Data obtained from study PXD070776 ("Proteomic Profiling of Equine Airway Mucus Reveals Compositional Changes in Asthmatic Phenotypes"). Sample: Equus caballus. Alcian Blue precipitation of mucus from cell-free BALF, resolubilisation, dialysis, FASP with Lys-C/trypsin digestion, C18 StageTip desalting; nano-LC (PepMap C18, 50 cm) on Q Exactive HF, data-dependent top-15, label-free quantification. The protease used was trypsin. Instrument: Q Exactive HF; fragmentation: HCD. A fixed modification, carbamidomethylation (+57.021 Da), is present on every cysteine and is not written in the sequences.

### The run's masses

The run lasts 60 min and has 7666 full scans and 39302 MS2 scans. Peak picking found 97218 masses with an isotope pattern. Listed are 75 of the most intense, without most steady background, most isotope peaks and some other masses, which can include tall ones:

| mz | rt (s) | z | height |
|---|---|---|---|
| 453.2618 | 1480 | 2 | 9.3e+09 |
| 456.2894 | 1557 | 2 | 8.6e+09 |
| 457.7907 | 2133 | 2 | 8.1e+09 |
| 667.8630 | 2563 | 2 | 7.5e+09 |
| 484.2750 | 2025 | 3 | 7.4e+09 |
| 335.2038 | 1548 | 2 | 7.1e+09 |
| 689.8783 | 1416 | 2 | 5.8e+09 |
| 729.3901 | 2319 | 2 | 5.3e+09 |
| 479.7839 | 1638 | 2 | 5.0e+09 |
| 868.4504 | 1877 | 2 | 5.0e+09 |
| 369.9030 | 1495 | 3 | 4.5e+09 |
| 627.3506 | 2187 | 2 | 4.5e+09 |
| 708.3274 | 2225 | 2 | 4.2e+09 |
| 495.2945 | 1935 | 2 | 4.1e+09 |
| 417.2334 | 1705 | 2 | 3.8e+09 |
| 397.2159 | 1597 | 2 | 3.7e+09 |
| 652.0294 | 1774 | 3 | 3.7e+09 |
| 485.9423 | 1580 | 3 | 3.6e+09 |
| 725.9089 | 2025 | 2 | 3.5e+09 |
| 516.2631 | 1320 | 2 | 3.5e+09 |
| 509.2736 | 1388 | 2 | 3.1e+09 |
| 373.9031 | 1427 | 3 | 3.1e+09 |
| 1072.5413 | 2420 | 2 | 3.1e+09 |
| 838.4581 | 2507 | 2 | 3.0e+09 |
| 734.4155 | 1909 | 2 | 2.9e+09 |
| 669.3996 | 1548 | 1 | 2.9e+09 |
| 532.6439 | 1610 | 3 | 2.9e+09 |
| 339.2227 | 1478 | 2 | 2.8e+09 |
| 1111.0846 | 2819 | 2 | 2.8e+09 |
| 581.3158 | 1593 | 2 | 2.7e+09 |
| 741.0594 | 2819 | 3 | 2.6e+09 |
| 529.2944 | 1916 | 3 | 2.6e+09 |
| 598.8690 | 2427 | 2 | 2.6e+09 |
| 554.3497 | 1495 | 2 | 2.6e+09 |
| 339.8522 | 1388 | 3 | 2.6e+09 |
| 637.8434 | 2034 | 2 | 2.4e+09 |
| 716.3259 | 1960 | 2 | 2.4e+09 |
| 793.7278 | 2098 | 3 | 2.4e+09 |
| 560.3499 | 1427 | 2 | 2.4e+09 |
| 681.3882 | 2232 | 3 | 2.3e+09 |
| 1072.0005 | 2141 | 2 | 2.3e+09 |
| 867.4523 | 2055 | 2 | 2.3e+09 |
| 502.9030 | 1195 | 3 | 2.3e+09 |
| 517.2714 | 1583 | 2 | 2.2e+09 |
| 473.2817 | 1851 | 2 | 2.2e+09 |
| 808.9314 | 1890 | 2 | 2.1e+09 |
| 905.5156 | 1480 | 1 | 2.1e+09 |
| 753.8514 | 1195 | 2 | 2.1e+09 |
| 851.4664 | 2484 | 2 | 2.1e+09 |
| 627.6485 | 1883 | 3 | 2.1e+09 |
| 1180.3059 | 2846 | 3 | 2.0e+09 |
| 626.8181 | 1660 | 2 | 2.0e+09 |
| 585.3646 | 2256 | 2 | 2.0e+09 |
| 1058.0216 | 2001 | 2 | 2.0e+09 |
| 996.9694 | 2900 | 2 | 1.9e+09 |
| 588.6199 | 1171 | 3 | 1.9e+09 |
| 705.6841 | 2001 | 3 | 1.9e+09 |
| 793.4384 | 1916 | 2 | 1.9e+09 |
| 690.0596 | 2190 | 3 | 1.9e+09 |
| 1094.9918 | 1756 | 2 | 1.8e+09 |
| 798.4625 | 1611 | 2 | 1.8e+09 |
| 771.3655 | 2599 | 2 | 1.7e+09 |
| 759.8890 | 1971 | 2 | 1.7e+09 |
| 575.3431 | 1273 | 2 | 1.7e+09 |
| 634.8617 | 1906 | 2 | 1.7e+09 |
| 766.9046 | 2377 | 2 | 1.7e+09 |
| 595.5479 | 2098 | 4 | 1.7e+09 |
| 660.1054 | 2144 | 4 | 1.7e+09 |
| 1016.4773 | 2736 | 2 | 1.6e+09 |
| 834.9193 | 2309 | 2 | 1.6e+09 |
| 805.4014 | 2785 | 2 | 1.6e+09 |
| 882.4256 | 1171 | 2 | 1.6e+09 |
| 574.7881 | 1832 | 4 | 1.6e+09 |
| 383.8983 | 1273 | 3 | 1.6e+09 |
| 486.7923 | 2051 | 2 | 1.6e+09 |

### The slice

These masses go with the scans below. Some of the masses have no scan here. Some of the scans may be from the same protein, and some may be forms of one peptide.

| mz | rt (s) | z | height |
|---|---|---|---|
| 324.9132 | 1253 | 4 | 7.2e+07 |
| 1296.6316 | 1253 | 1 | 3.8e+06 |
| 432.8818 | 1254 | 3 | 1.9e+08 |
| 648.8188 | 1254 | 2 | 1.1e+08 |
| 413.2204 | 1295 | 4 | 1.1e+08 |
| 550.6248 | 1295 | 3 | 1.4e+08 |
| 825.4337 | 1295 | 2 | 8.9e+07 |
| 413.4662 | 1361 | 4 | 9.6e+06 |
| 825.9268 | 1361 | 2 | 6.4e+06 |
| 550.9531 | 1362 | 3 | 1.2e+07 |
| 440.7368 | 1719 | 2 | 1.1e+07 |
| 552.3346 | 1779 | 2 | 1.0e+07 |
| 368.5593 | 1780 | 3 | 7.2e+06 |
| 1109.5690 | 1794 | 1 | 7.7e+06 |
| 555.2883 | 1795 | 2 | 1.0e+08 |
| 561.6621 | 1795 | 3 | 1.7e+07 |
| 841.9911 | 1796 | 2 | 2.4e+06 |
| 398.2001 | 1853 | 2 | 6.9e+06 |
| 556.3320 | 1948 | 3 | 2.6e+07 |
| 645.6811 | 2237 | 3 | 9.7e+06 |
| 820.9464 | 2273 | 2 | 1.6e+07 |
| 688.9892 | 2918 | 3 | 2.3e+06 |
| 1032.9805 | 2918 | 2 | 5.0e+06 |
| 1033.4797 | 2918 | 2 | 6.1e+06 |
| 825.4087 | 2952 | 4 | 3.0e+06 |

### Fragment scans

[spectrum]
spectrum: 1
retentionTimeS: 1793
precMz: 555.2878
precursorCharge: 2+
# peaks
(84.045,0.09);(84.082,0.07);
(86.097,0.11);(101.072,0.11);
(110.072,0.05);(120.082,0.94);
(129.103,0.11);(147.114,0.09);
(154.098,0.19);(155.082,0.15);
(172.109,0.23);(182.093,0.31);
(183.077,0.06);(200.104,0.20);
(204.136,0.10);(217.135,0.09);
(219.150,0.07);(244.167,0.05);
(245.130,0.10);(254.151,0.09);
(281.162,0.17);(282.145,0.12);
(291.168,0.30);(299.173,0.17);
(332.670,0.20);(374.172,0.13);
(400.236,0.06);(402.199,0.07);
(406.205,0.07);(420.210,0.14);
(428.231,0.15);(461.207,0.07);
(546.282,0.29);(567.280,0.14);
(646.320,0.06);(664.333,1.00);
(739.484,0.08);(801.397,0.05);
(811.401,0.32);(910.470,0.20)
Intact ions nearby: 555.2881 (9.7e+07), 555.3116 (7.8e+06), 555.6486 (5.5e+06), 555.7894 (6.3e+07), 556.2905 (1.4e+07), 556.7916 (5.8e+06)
Fragment ions: 147.114 y_1; 204.136 y_2; 291.168 y_3; 420.210 y_4; 567.280 y_5; 664.333 y_6; 332.670 y_6++; 811.401 y_7; 406.205 y_7++; 910.470 y_8; 200.104 b_2; 299.173 b_3; 129.103 y_1-H2O; 402.199 y_4-H2O; 646.320 y_6-H2O; 182.093 b_2-H2O; 183.077 b_2-NH3; 281.162 b_3-H2O; 282.145 b_3-NH3; 428.231 b_4-H2O; 801.397 b_7-H2O; 101.072 a_1; 172.109 a_2; 546.282 p-H2O++; 217.135 internal-FP-CO; 245.130 internal-FP; 374.172 internal-PFE; 461.207 internal-PFES; 84.045 E-H2O immonium; 84.082 K-NH3 immonium; 120.082 F immonium
Possible sequences:
#1 QAVFPFESGK [high, 99%]
Protein: Galectin (LGALS3, A0A3Q2GXQ7)

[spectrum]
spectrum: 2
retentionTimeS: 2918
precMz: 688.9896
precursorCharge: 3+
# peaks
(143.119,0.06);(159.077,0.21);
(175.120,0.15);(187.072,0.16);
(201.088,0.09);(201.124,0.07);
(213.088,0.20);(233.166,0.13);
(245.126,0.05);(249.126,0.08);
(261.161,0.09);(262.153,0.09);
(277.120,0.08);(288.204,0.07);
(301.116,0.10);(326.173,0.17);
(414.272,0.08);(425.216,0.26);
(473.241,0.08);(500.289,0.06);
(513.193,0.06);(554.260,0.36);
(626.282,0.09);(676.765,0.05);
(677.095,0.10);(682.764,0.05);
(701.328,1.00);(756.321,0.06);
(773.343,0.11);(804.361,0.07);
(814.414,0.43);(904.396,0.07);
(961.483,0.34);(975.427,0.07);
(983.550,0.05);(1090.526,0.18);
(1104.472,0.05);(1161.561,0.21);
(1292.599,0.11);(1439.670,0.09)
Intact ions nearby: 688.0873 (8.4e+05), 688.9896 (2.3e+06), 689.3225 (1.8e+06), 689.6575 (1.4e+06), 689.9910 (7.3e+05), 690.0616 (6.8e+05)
Fragment ions: 175.120 y_1; 262.153 y_2; 425.216 y_3; 554.260 y_4; 701.328 y_5; 814.414 y_6; 961.483 y_7; 1090.526 y_8; 1161.561 y_9; 1292.599 y_10; 1439.670 y_11; 187.072 b_2; 301.116 b_3; 513.193 b_5; 626.282 b_6; 773.343 b_7; 904.396 b_8; 975.427 b_9; 1104.472 b_10; 245.126 y_2-NH3; 756.321 b_7-NH3; 159.077 a_2; 201.088 internal-AE; 213.088 internal-PD; 233.166 internal-IF-CO; 249.126 internal-EF-CO; 261.161 internal-IF; 277.120 internal-EF; 326.173 internal-PDI; 473.241 internal-PDIF
Possible sequences:
#1 DANPDIFMAEFLFEYSR [high, 99%]
Protein: Afamin (AFM, F7B3I5)

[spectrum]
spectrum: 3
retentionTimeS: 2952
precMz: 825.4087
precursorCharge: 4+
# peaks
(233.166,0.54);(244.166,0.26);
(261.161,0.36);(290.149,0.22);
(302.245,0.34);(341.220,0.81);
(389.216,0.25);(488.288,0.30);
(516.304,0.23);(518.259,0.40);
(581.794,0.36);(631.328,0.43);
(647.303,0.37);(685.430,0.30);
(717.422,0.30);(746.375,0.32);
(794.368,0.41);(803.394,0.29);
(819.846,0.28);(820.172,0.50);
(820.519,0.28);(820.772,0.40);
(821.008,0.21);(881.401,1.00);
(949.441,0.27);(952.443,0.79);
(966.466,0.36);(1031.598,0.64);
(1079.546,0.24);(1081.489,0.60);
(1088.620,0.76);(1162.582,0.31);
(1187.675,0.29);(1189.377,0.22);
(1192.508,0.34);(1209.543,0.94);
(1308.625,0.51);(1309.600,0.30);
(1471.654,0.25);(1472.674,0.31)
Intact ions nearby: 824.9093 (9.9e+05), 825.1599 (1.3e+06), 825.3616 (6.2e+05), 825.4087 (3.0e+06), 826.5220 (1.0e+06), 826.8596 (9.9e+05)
Fragment ions: 290.149 y_2; 389.216 y_3; 518.259 y_4; 647.303 y_5; 794.368 y_6; 881.401 y_7; 952.443 y_8; 1081.489 y_9; 1209.543 y_10; 1308.625 y_11; 1471.654 y_12; 261.161 b_2; 746.375 b_6; 803.394 b_7; 966.466 b_8; 1079.546 b_9; 1192.508 y_10-NH3; 949.441 b_8-NH3; 1162.582 b_10-H2O; 233.166 a_2
Possible sequences:
#1 FIEENIGYITVIAFSQYVQEASFEEVDR picked at isotope +2 [fairly high, 85%]
#2 FIEENIGYITVIAFSQ(deam)YVQEASFEEVDR picked at isotope +1 [very low, 10%]
The 1 Da shift has two readings: isotope or deamidation.
Protein: Afamin (AFM, F7B3I5)

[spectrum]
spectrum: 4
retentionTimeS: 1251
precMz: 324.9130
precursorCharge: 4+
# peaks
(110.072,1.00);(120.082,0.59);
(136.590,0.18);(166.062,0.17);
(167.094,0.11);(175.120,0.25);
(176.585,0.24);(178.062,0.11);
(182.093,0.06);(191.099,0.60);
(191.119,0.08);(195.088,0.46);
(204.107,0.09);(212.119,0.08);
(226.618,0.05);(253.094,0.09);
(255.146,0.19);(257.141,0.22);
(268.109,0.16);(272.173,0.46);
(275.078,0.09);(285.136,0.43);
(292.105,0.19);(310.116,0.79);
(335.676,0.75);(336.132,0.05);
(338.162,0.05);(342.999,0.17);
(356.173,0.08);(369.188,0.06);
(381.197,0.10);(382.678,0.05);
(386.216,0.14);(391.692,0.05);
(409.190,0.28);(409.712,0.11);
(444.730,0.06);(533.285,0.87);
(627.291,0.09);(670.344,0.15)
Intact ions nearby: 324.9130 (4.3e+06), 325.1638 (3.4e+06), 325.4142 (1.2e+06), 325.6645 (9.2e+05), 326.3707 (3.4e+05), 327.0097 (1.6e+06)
Fragment ions: 175.120 y_1; 272.173 y_2; 136.590 y_2++; 386.216 y_3; 533.285 y_4; 670.344 y_5; 335.676 y_5++; 444.730 y_7++; 195.088 b_2; 310.116 b_3; 627.291 b_6; 382.678 b_7++; 255.146 y_2-NH3; 369.188 y_3-NH3; 292.105 b_3-H2O; 167.094 a_2; 253.094 internal-HD; 257.141 internal-FH-CO; 285.136 internal-FH; 356.173 internal-AFH; 110.072 H immonium; 120.082 F immonium
Possible sequences:
#1 GHDVAFHFNPR [high, 99%]
Protein: Galectin (LGALS3, A0A3Q2GXQ7)

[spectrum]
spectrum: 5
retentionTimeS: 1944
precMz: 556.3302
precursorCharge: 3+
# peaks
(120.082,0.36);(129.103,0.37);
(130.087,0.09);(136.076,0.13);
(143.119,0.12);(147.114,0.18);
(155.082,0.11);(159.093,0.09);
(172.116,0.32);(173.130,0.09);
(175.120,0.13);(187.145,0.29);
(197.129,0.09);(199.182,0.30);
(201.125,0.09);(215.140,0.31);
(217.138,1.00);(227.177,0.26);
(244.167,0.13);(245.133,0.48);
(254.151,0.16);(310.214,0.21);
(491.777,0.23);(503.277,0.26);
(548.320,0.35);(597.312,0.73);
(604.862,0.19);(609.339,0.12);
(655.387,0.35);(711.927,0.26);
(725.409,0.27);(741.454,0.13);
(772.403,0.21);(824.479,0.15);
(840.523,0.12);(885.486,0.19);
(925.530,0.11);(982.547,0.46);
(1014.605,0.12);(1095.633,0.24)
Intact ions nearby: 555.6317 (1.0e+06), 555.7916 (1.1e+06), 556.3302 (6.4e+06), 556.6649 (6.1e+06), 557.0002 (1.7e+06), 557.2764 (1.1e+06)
Fragment ions: 175.120 y_1; 597.312 y_5; 725.409 y_6; 824.479 y_7; 925.530 y_8; 982.547 y_9; 491.777 y_9++; 1095.633 y_10; 548.320 y_10++; 604.862 y_11++; 655.387 y_12++; 711.927 y_13++; 245.133 b_2; 217.138 a_2; 173.130 internal-TV-CO; 187.145 internal-IT-CO; 197.129 internal-IT-H2O; 199.182 internal-LI-CO; 201.125 internal-TV; 215.140 internal-IT; 227.177 internal-LI
Possible sequences:
#1 MLITILGTVKPNPNR [high, 99%]
Protein: Galectin (LGALS3, A0A3Q2GXQ7)

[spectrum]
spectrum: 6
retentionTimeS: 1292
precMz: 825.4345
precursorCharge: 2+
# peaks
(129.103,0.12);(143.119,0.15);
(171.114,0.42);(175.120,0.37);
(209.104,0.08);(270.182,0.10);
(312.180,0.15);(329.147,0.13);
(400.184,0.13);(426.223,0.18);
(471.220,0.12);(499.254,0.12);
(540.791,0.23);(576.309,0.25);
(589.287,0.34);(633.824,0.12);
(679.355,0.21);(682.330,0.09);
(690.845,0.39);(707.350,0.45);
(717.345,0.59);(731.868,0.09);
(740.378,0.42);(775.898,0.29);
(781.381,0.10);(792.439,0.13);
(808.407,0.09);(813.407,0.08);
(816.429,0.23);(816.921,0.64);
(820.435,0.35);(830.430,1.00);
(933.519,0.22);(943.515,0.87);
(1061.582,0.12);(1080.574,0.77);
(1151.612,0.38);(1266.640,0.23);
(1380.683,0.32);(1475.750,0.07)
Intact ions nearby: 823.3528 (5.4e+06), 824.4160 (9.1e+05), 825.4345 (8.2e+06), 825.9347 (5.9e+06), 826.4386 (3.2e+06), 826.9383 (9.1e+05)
Fragment ions: 175.120 y_1; 312.180 y_2; 426.223 y_3; 589.287 y_4; 717.345 y_5; 830.430 y_6; 943.515 y_7; 1080.574 y_8; 540.791 y_8++; 1151.612 y_9; 576.309 y_9++; 1266.640 y_10; 633.824 y_10++; 1380.683 y_11; 690.845 y_11++; 740.378 y_12++; 775.898 y_13++; 171.114 b_2; 270.182 b_3; 499.254 b_5; 707.350 b_7; 820.435 b_8; 933.519 b_9; 1061.582 b_10; 1475.750 b_13; 813.407 y_6-NH3; 682.330 y_11-NH3++; 731.868 y_12-NH3++; 143.119 a_2; 679.355 a_7; 792.439 a_8; 816.429 p-H2O++; 816.921 p-NH3++; 209.104 internal-AH; 329.147 internal-VND; 400.184 internal-AVND
Possible sequences:
#1 VAVNDAHLLQYNHR [high, 99%]
Protein: Galectin (LGALS3, A0A3Q2GXQ7)

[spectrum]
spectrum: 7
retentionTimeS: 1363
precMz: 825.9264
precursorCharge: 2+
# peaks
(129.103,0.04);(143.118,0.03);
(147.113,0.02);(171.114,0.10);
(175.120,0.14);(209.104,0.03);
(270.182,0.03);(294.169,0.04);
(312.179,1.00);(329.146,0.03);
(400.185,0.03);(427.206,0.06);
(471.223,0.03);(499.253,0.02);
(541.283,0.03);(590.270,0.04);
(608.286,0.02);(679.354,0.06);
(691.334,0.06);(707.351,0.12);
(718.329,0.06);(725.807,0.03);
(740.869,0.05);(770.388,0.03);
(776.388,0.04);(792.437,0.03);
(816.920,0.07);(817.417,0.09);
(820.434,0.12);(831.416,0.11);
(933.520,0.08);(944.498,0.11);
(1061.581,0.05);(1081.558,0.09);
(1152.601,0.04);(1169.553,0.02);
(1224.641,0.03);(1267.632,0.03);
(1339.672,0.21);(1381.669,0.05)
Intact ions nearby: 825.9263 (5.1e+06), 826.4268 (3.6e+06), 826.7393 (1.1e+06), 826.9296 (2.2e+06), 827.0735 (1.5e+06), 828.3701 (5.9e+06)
Compared with scan 6, the neutral mass is about 0.98 Da heavier. Recurring here: scan 6's b_3, b_5, b_7, b_8, b_9, b_10, y_1 and y_2. Shifted by that mass: scan 6's y_3 to 427.206, y_4 to 590.270, y_5 to 718.329, y_6 to 831.416, y_7 to 944.498.
Fragment ions: 175.120 y_1; 312.179 y_2; 427.206 y_3; 590.270 y_4; 718.329 y_5; 831.416 y_6; 944.498 y_7; 1081.558 y_8; 541.283 y_8++; 1152.601 y_9; 1267.632 y_10; 1381.669 y_11; 691.334 y_11++; 740.869 y_12++; 776.388 y_13++; 171.114 b_2; 270.182 b_3; 499.253 b_5; 707.351 b_7; 820.434 b_8; 933.520 b_9; 1061.581 b_10; 1224.641 b_11; 1339.672 b_12; 294.169 y_2-H2O; 143.118 a_2; 679.354 a_7; 792.437 a_8; 816.920 p-H2O++; 817.417 p-NH3++; 209.104 internal-AH; 329.146 internal-VND; 400.185 internal-AVND
Possible sequences:
#1 VAVNDAHLLQYN(deam)HR [high, 99%]
Protein: Galectin (LGALS3, A0A3Q2GXQ7)

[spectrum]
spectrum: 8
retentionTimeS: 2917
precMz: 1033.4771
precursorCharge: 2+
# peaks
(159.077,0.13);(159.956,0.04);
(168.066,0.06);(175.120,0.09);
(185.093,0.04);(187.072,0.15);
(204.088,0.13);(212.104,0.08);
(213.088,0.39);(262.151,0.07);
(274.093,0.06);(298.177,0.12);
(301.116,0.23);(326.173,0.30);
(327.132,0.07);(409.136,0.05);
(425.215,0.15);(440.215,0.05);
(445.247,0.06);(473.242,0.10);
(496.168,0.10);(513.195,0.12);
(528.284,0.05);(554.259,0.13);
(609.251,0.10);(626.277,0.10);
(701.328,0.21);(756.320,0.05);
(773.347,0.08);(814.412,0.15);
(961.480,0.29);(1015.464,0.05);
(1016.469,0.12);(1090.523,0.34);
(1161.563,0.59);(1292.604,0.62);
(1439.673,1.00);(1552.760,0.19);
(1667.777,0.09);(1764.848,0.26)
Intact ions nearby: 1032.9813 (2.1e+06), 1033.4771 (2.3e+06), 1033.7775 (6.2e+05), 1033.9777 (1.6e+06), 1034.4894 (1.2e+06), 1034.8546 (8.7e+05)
Fragment ions: 175.120 y_1; 262.151 y_2; 425.215 y_3; 554.259 y_4; 701.328 y_5; 814.412 y_6; 961.480 y_7; 1090.523 y_8; 1161.563 y_9; 1292.604 y_10; 1439.673 y_11; 1552.760 y_12; 1667.777 y_13; 1764.848 y_14; 187.072 b_2; 301.116 b_3; 513.195 b_5; 626.277 b_6; 773.347 b_7; 496.168 b_5-NH3; 609.251 b_6-NH3; 756.320 b_7-NH3; 159.077 a_2; 185.093 internal-PD-CO; 212.104 internal-NP; 213.088 internal-PD; 326.173 internal-PDI; 327.132 internal-NPD; 440.215 internal-NPDI; 473.242 internal-PDIF
Possible sequences:
#1 DANPDIFMAEFLFEYSR picked at isotope +1 [high, 99%]
Protein: Afamin (AFM, F7B3I5)

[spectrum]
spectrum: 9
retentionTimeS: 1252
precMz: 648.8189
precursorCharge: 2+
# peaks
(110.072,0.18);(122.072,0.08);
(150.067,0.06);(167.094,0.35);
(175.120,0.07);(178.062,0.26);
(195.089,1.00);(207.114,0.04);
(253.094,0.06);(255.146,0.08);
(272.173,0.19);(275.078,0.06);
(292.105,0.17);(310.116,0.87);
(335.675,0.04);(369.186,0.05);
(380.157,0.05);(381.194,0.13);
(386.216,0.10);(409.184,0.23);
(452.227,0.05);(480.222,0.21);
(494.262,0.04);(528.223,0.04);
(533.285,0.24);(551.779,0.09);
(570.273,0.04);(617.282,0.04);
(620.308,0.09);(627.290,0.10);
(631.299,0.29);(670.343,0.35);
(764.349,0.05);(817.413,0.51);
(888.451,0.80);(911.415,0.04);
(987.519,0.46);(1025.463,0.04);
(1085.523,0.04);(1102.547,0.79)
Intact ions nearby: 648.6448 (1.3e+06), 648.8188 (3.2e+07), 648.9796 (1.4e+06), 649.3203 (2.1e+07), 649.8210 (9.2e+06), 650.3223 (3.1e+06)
Same neutral mass as scan 4, at another charge and at about the same time. The peaks in common include that scan's b_3, b_6, y_1, y_2, y_3, y_4, y_5 and y_5++.
Fragment ions: 175.120 y_1; 272.173 y_2; 386.216 y_3; 533.285 y_4; 670.343 y_5; 335.675 y_5++; 817.413 y_6; 888.451 y_7; 987.519 y_8; 494.262 y_8++; 1102.547 y_9; 551.779 y_9++; 620.308 y_10++; 195.089 b_2; 310.116 b_3; 409.184 b_4; 480.222 b_5; 627.290 b_6; 764.349 b_7; 911.415 b_8; 1025.463 b_9; 255.146 y_2-NH3; 369.186 y_3-NH3; 1085.523 y_9-NH3; 292.105 b_3-H2O; 167.094 a_2; 452.227 a_5; 253.094 internal-HD; 110.072 H immonium
Possible sequences:
#1 GHDVAFHFNPR [high, 99%]
Protein: Galectin (LGALS3, A0A3Q2GXQ7)

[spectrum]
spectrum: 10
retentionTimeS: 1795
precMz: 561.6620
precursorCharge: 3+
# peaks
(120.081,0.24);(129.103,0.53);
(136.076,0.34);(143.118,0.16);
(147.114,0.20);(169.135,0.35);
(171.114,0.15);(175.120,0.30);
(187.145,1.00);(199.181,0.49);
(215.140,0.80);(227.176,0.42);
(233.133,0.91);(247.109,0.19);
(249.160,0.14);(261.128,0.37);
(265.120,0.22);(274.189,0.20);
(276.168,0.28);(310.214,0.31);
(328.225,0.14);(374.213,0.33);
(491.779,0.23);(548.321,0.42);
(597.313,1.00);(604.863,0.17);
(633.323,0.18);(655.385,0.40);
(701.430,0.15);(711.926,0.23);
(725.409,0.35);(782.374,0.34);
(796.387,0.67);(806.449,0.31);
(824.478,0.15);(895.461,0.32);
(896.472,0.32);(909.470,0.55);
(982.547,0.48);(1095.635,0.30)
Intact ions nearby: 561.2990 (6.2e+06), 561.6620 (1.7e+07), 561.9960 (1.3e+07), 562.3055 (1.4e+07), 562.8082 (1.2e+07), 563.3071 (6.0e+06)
Relative to scan 5, the neutral mass is about 16.00 Da heavier. Shared peaks include scan 5's y_7, y_9, y_9++, y_10, y_10++, y_11++, y_12++ and y_13++. Moved by the same mass: scan 5's b_2 to 261.128.
Fragment ions: 175.120 y_1; 597.313 y_5; 725.409 y_6; 824.478 y_7; 982.547 y_9; 491.779 y_9++; 1095.635 y_10; 548.321 y_10++; 604.863 y_11++; 655.385 y_12++; 711.926 y_13++; 261.128 b_2; 374.213 b_3; 701.430 b_6; 310.214 b_3-CH4SO; 233.133 a_2; 328.225 internal-LIT
Possible sequences:
#1 M(ox)LITILGTVKPNPNR [high, 99%]
Protein: Galectin (LGALS3, A0A3Q2GXQ7)

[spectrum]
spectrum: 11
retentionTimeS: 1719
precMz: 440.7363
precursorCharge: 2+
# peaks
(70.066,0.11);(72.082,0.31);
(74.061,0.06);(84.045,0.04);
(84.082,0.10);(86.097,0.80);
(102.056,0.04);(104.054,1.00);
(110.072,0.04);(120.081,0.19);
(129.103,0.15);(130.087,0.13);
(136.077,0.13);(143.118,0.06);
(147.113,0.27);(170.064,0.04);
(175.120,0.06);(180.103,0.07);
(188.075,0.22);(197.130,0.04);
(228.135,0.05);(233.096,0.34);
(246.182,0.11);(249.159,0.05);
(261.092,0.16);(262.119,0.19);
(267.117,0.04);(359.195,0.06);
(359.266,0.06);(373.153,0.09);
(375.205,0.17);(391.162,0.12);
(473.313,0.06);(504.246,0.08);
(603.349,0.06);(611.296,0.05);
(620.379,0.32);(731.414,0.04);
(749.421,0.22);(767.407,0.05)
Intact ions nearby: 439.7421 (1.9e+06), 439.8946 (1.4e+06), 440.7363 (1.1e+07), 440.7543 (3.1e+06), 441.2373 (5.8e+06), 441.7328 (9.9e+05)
Fragment ions: 147.113 y_1; 246.182 y_2; 359.266 y_3; 473.313 y_4; 620.379 y_5; 749.421 y_6; 261.092 b_2; 129.103 y_1-H2O; 130.087 y_1-NH3; 603.349 y_5-NH3; 731.414 y_6-H2O; 233.096 a_2; 228.135 internal-NL; 262.119 internal-FN; 373.153 internal-EFN-H2O; 375.205 internal-FNL; 391.162 internal-EFN; 504.246 internal-EFNL; 72.082 V immonium; 84.045 E-H2O immonium; 84.082 K-NH3 immonium; 86.097 L/I immonium; 102.056 E immonium; 104.054 M immonium; 120.081 F immonium
Possible sequences:
#1 MEFNLVK [high, 99%]
Protein: Serpin B10 (SERPINB10, A0A5F5PNC6)

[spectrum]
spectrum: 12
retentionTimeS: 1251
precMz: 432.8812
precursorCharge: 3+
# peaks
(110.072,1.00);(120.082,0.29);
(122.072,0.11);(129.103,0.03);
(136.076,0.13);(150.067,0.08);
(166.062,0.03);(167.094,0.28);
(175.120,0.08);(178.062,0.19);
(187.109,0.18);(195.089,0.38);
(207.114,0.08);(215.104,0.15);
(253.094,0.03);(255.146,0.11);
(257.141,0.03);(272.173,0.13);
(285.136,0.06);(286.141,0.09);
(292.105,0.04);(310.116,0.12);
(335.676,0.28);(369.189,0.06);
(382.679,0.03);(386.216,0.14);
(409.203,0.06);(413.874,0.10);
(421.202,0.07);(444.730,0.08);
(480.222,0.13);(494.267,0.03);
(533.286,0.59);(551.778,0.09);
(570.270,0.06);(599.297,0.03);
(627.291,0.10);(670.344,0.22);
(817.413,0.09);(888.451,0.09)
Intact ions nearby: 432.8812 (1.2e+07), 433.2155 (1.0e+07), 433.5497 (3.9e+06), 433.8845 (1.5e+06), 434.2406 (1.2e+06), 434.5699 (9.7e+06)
Same neutral mass as scan 4, in a different charge state and at about the same time. Shared peaks include scan 4's b_7++, y_1, y_2, y_3, y_4, y_5, y_5++ and y_7++.
Fragment ions: 175.120 y_1; 272.173 y_2; 386.216 y_3; 533.286 y_4; 670.344 y_5; 335.676 y_5++; 817.413 y_6; 888.451 y_7; 444.730 y_7++; 494.267 y_8++; 551.778 y_9++; 413.874 y_10+++; 195.089 b_2; 310.116 b_3; 480.222 b_5; 627.291 b_6; 382.679 b_7++; 255.146 y_2-NH3; 369.189 y_3-NH3; 292.105 b_3-H2O; 167.094 a_2; 599.297 a_6; 187.109 internal-DV-CO; 215.104 internal-DV; 253.094 internal-HD; 257.141 internal-FH-CO; 285.136 internal-FH; 286.141 internal-DVA; 110.072 H immonium; 120.082 F immonium
Possible sequences:
#1 GHDVAFHFNPR [high, 99%]
Protein: Galectin (LGALS3, A0A3Q2GXQ7)

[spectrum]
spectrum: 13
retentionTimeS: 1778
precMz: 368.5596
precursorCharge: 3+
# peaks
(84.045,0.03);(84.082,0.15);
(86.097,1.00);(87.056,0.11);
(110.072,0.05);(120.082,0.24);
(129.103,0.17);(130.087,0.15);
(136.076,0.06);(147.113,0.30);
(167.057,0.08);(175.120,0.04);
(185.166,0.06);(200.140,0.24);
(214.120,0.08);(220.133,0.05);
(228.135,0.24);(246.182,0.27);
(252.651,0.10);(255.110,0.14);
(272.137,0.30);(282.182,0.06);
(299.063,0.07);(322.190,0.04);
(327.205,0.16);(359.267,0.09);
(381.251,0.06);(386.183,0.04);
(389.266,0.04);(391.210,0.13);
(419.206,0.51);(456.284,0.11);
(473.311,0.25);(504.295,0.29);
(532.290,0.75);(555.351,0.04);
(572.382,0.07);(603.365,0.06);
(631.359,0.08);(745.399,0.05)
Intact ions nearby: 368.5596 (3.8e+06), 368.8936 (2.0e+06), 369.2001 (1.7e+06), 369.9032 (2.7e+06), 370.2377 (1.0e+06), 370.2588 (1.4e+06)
Fragment ions: 147.113 y_1; 246.182 y_2; 359.267 y_3; 473.311 y_4; 572.382 y_5; 272.137 b_2; 419.206 b_3; 532.290 b_4; 631.359 b_5; 745.399 b_6; 129.103 y_1-H2O; 130.087 y_1-NH3; 456.284 y_4-NH3; 555.351 y_5-NH3; 255.110 b_2-NH3; 391.210 a_3; 504.295 a_4; 603.365 a_5; 200.140 internal-NL-CO; 214.120 internal-VN; 228.135 internal-NL; 327.205 internal-LVN; 84.082 K-NH3 immonium; 86.097 L/I immonium; 87.056 N immonium; 120.082 F immonium
Possible sequences:
#1 DRFLVNLVK [high, 99%]
Protein: Afamin (AFM, F7B3I5)

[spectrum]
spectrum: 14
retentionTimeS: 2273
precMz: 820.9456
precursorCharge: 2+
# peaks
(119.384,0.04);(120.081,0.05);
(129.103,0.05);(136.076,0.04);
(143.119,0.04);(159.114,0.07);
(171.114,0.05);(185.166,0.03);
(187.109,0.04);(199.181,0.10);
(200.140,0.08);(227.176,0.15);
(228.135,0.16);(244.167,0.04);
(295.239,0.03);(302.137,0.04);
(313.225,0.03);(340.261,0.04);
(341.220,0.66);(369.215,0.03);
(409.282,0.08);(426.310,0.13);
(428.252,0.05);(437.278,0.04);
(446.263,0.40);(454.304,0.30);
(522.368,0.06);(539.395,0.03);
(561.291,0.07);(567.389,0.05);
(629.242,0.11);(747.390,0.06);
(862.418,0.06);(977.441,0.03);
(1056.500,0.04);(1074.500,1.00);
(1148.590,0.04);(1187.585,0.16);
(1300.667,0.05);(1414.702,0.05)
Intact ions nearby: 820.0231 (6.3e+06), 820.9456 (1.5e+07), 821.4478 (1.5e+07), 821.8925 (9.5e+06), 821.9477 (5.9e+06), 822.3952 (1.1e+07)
Fragment ions: 446.263 y_4; 561.291 y_5; 747.390 y_7; 862.418 y_8; 977.441 y_9; 1074.500 y_10; 1187.585 y_11; 1300.667 y_12; 1414.702 y_13; 227.176 b_2; 341.220 b_3; 454.304 b_4; 567.389 b_5; 129.103 y_1-H2O; 428.252 y_4-H2O; 437.278 b_4-NH3; 199.181 a_2; 313.225 a_3; 426.310 a_4; 539.395 a_5; 159.114 internal-SV-CO; 187.109 internal-SV; 200.140 internal-LN-CO; 228.135 internal-LN; 302.137 internal-DSV; 629.242 internal-PDDSVD
Possible sequences:
#1 ILNLLPDDSVDPTTK [high, 99%]
Protein: Serpin B10 (SERPINB10, A0A5F5PNC6)

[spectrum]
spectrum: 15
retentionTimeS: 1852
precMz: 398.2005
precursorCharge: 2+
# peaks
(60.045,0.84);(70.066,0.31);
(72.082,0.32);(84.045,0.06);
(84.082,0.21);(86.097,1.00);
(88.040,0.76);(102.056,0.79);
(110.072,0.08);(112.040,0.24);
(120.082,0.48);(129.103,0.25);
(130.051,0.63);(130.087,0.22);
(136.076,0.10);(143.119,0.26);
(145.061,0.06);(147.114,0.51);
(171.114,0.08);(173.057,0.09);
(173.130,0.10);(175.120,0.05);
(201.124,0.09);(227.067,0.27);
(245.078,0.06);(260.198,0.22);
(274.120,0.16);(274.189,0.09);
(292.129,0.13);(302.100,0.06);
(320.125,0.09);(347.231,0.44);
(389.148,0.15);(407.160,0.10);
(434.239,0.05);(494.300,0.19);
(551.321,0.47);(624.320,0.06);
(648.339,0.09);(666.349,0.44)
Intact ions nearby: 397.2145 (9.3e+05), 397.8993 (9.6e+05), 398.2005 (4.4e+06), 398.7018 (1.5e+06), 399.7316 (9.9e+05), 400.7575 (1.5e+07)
Fragment ions: 147.114 y_1; 260.198 y_2; 347.231 y_3; 494.300 y_4; 551.321 y_5; 666.349 y_6; 130.051 b_1; 245.078 b_2; 302.100 b_3; 129.103 y_1-H2O; 130.087 y_1-NH3; 648.339 y_6-H2O; 227.067 b_2-H2O; 102.056 a_1; 145.061 internal-DG-CO; 173.057 internal-DG; 173.130 internal-SL-CO; 201.124 internal-SL; 274.120 internal-GFS-H2O; 292.129 internal-GFS; 320.125 internal-DGF; 407.160 internal-DGFS; 60.045 S immonium; 84.082 K-NH3 immonium; 86.097 L/I immonium; 88.040 D immonium; 120.082 F immonium
Possible sequences:
#1 (ac)-SDGFSLK [high, 99%]
Protein: Galectin (LGALS3, A0A3Q2GXQ7)

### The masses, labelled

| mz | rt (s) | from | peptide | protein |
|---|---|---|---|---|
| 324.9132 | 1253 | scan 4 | GHDVAFHFNPR | LGALS3 |
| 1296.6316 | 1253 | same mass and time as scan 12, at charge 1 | GHDVAFHFNPR | LGALS3 |
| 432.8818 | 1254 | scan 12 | GHDVAFHFNPR | LGALS3 |
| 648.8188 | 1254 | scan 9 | GHDVAFHFNPR | LGALS3 |
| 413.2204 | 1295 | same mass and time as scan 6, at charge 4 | VAVNDAHLLQYNHR | LGALS3 |
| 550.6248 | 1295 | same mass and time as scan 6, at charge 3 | VAVNDAHLLQYNHR | LGALS3 |
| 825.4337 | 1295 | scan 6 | VAVNDAHLLQYNHR | LGALS3 |
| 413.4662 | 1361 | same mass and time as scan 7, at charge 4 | VAVNDAHLLQYN(deam)HR | LGALS3 |
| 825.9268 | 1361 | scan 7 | VAVNDAHLLQYN(deam)HR | LGALS3 |
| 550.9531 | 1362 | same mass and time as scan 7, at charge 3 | VAVNDAHLLQYN(deam)HR | LGALS3 |
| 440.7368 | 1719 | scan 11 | MEFNLVK | SERPINB10 |
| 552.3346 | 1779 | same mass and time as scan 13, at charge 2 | DRFLVNLVK | AFM |
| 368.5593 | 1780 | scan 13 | DRFLVNLVK | AFM |
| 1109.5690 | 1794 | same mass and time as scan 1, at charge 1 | QAVFPFESGK | LGALS3 |
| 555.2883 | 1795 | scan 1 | QAVFPFESGK | LGALS3 |
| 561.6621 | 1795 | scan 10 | M(ox)LITILGTVKPNPNR | LGALS3 |
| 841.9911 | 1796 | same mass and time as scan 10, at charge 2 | M(ox)LITILGTVKPNPNR | LGALS3 |
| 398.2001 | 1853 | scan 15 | (ac)-SDGFSLK | LGALS3 |
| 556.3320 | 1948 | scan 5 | MLITILGTVKPNPNR | LGALS3 |
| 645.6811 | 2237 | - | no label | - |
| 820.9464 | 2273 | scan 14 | ILNLLPDDSVDPTTK | SERPINB10 |
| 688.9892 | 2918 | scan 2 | DANPDIFMAEFLFEYSR | AFM |
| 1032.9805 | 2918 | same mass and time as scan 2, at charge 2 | DANPDIFMAEFLFEYSR | AFM |
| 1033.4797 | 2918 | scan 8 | DANPDIFMAEFLFEYSR picked at isotope +1 | AFM |
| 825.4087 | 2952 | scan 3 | FIEENIGYITVIAFSQYVQEASFEEVDR picked at isotope +2 | AFM |

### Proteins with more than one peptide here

- Scans 1, 4, 5, 6, 7, 9, 10, 12 and 15: 5 peptides of Galectin (LGALS3, A0A3Q2GXQ7). These scans cover residues 140-146, 256-270, 278-288, 313-322 and 337-350 of its 376 residues.
- Scans 2, 3, 8 and 13: 3 peptides of Afamin (AFM, F7B3I5). These scans cover residues 38-65, 344-360 and 548-556 of its 604 residues.
- Scans 11 and 14: 2 peptides of Serpin B10 (SERPINB10, A0A5F5PNC6). These scans cover residues 84-90 and 172-186 of its 403 residues.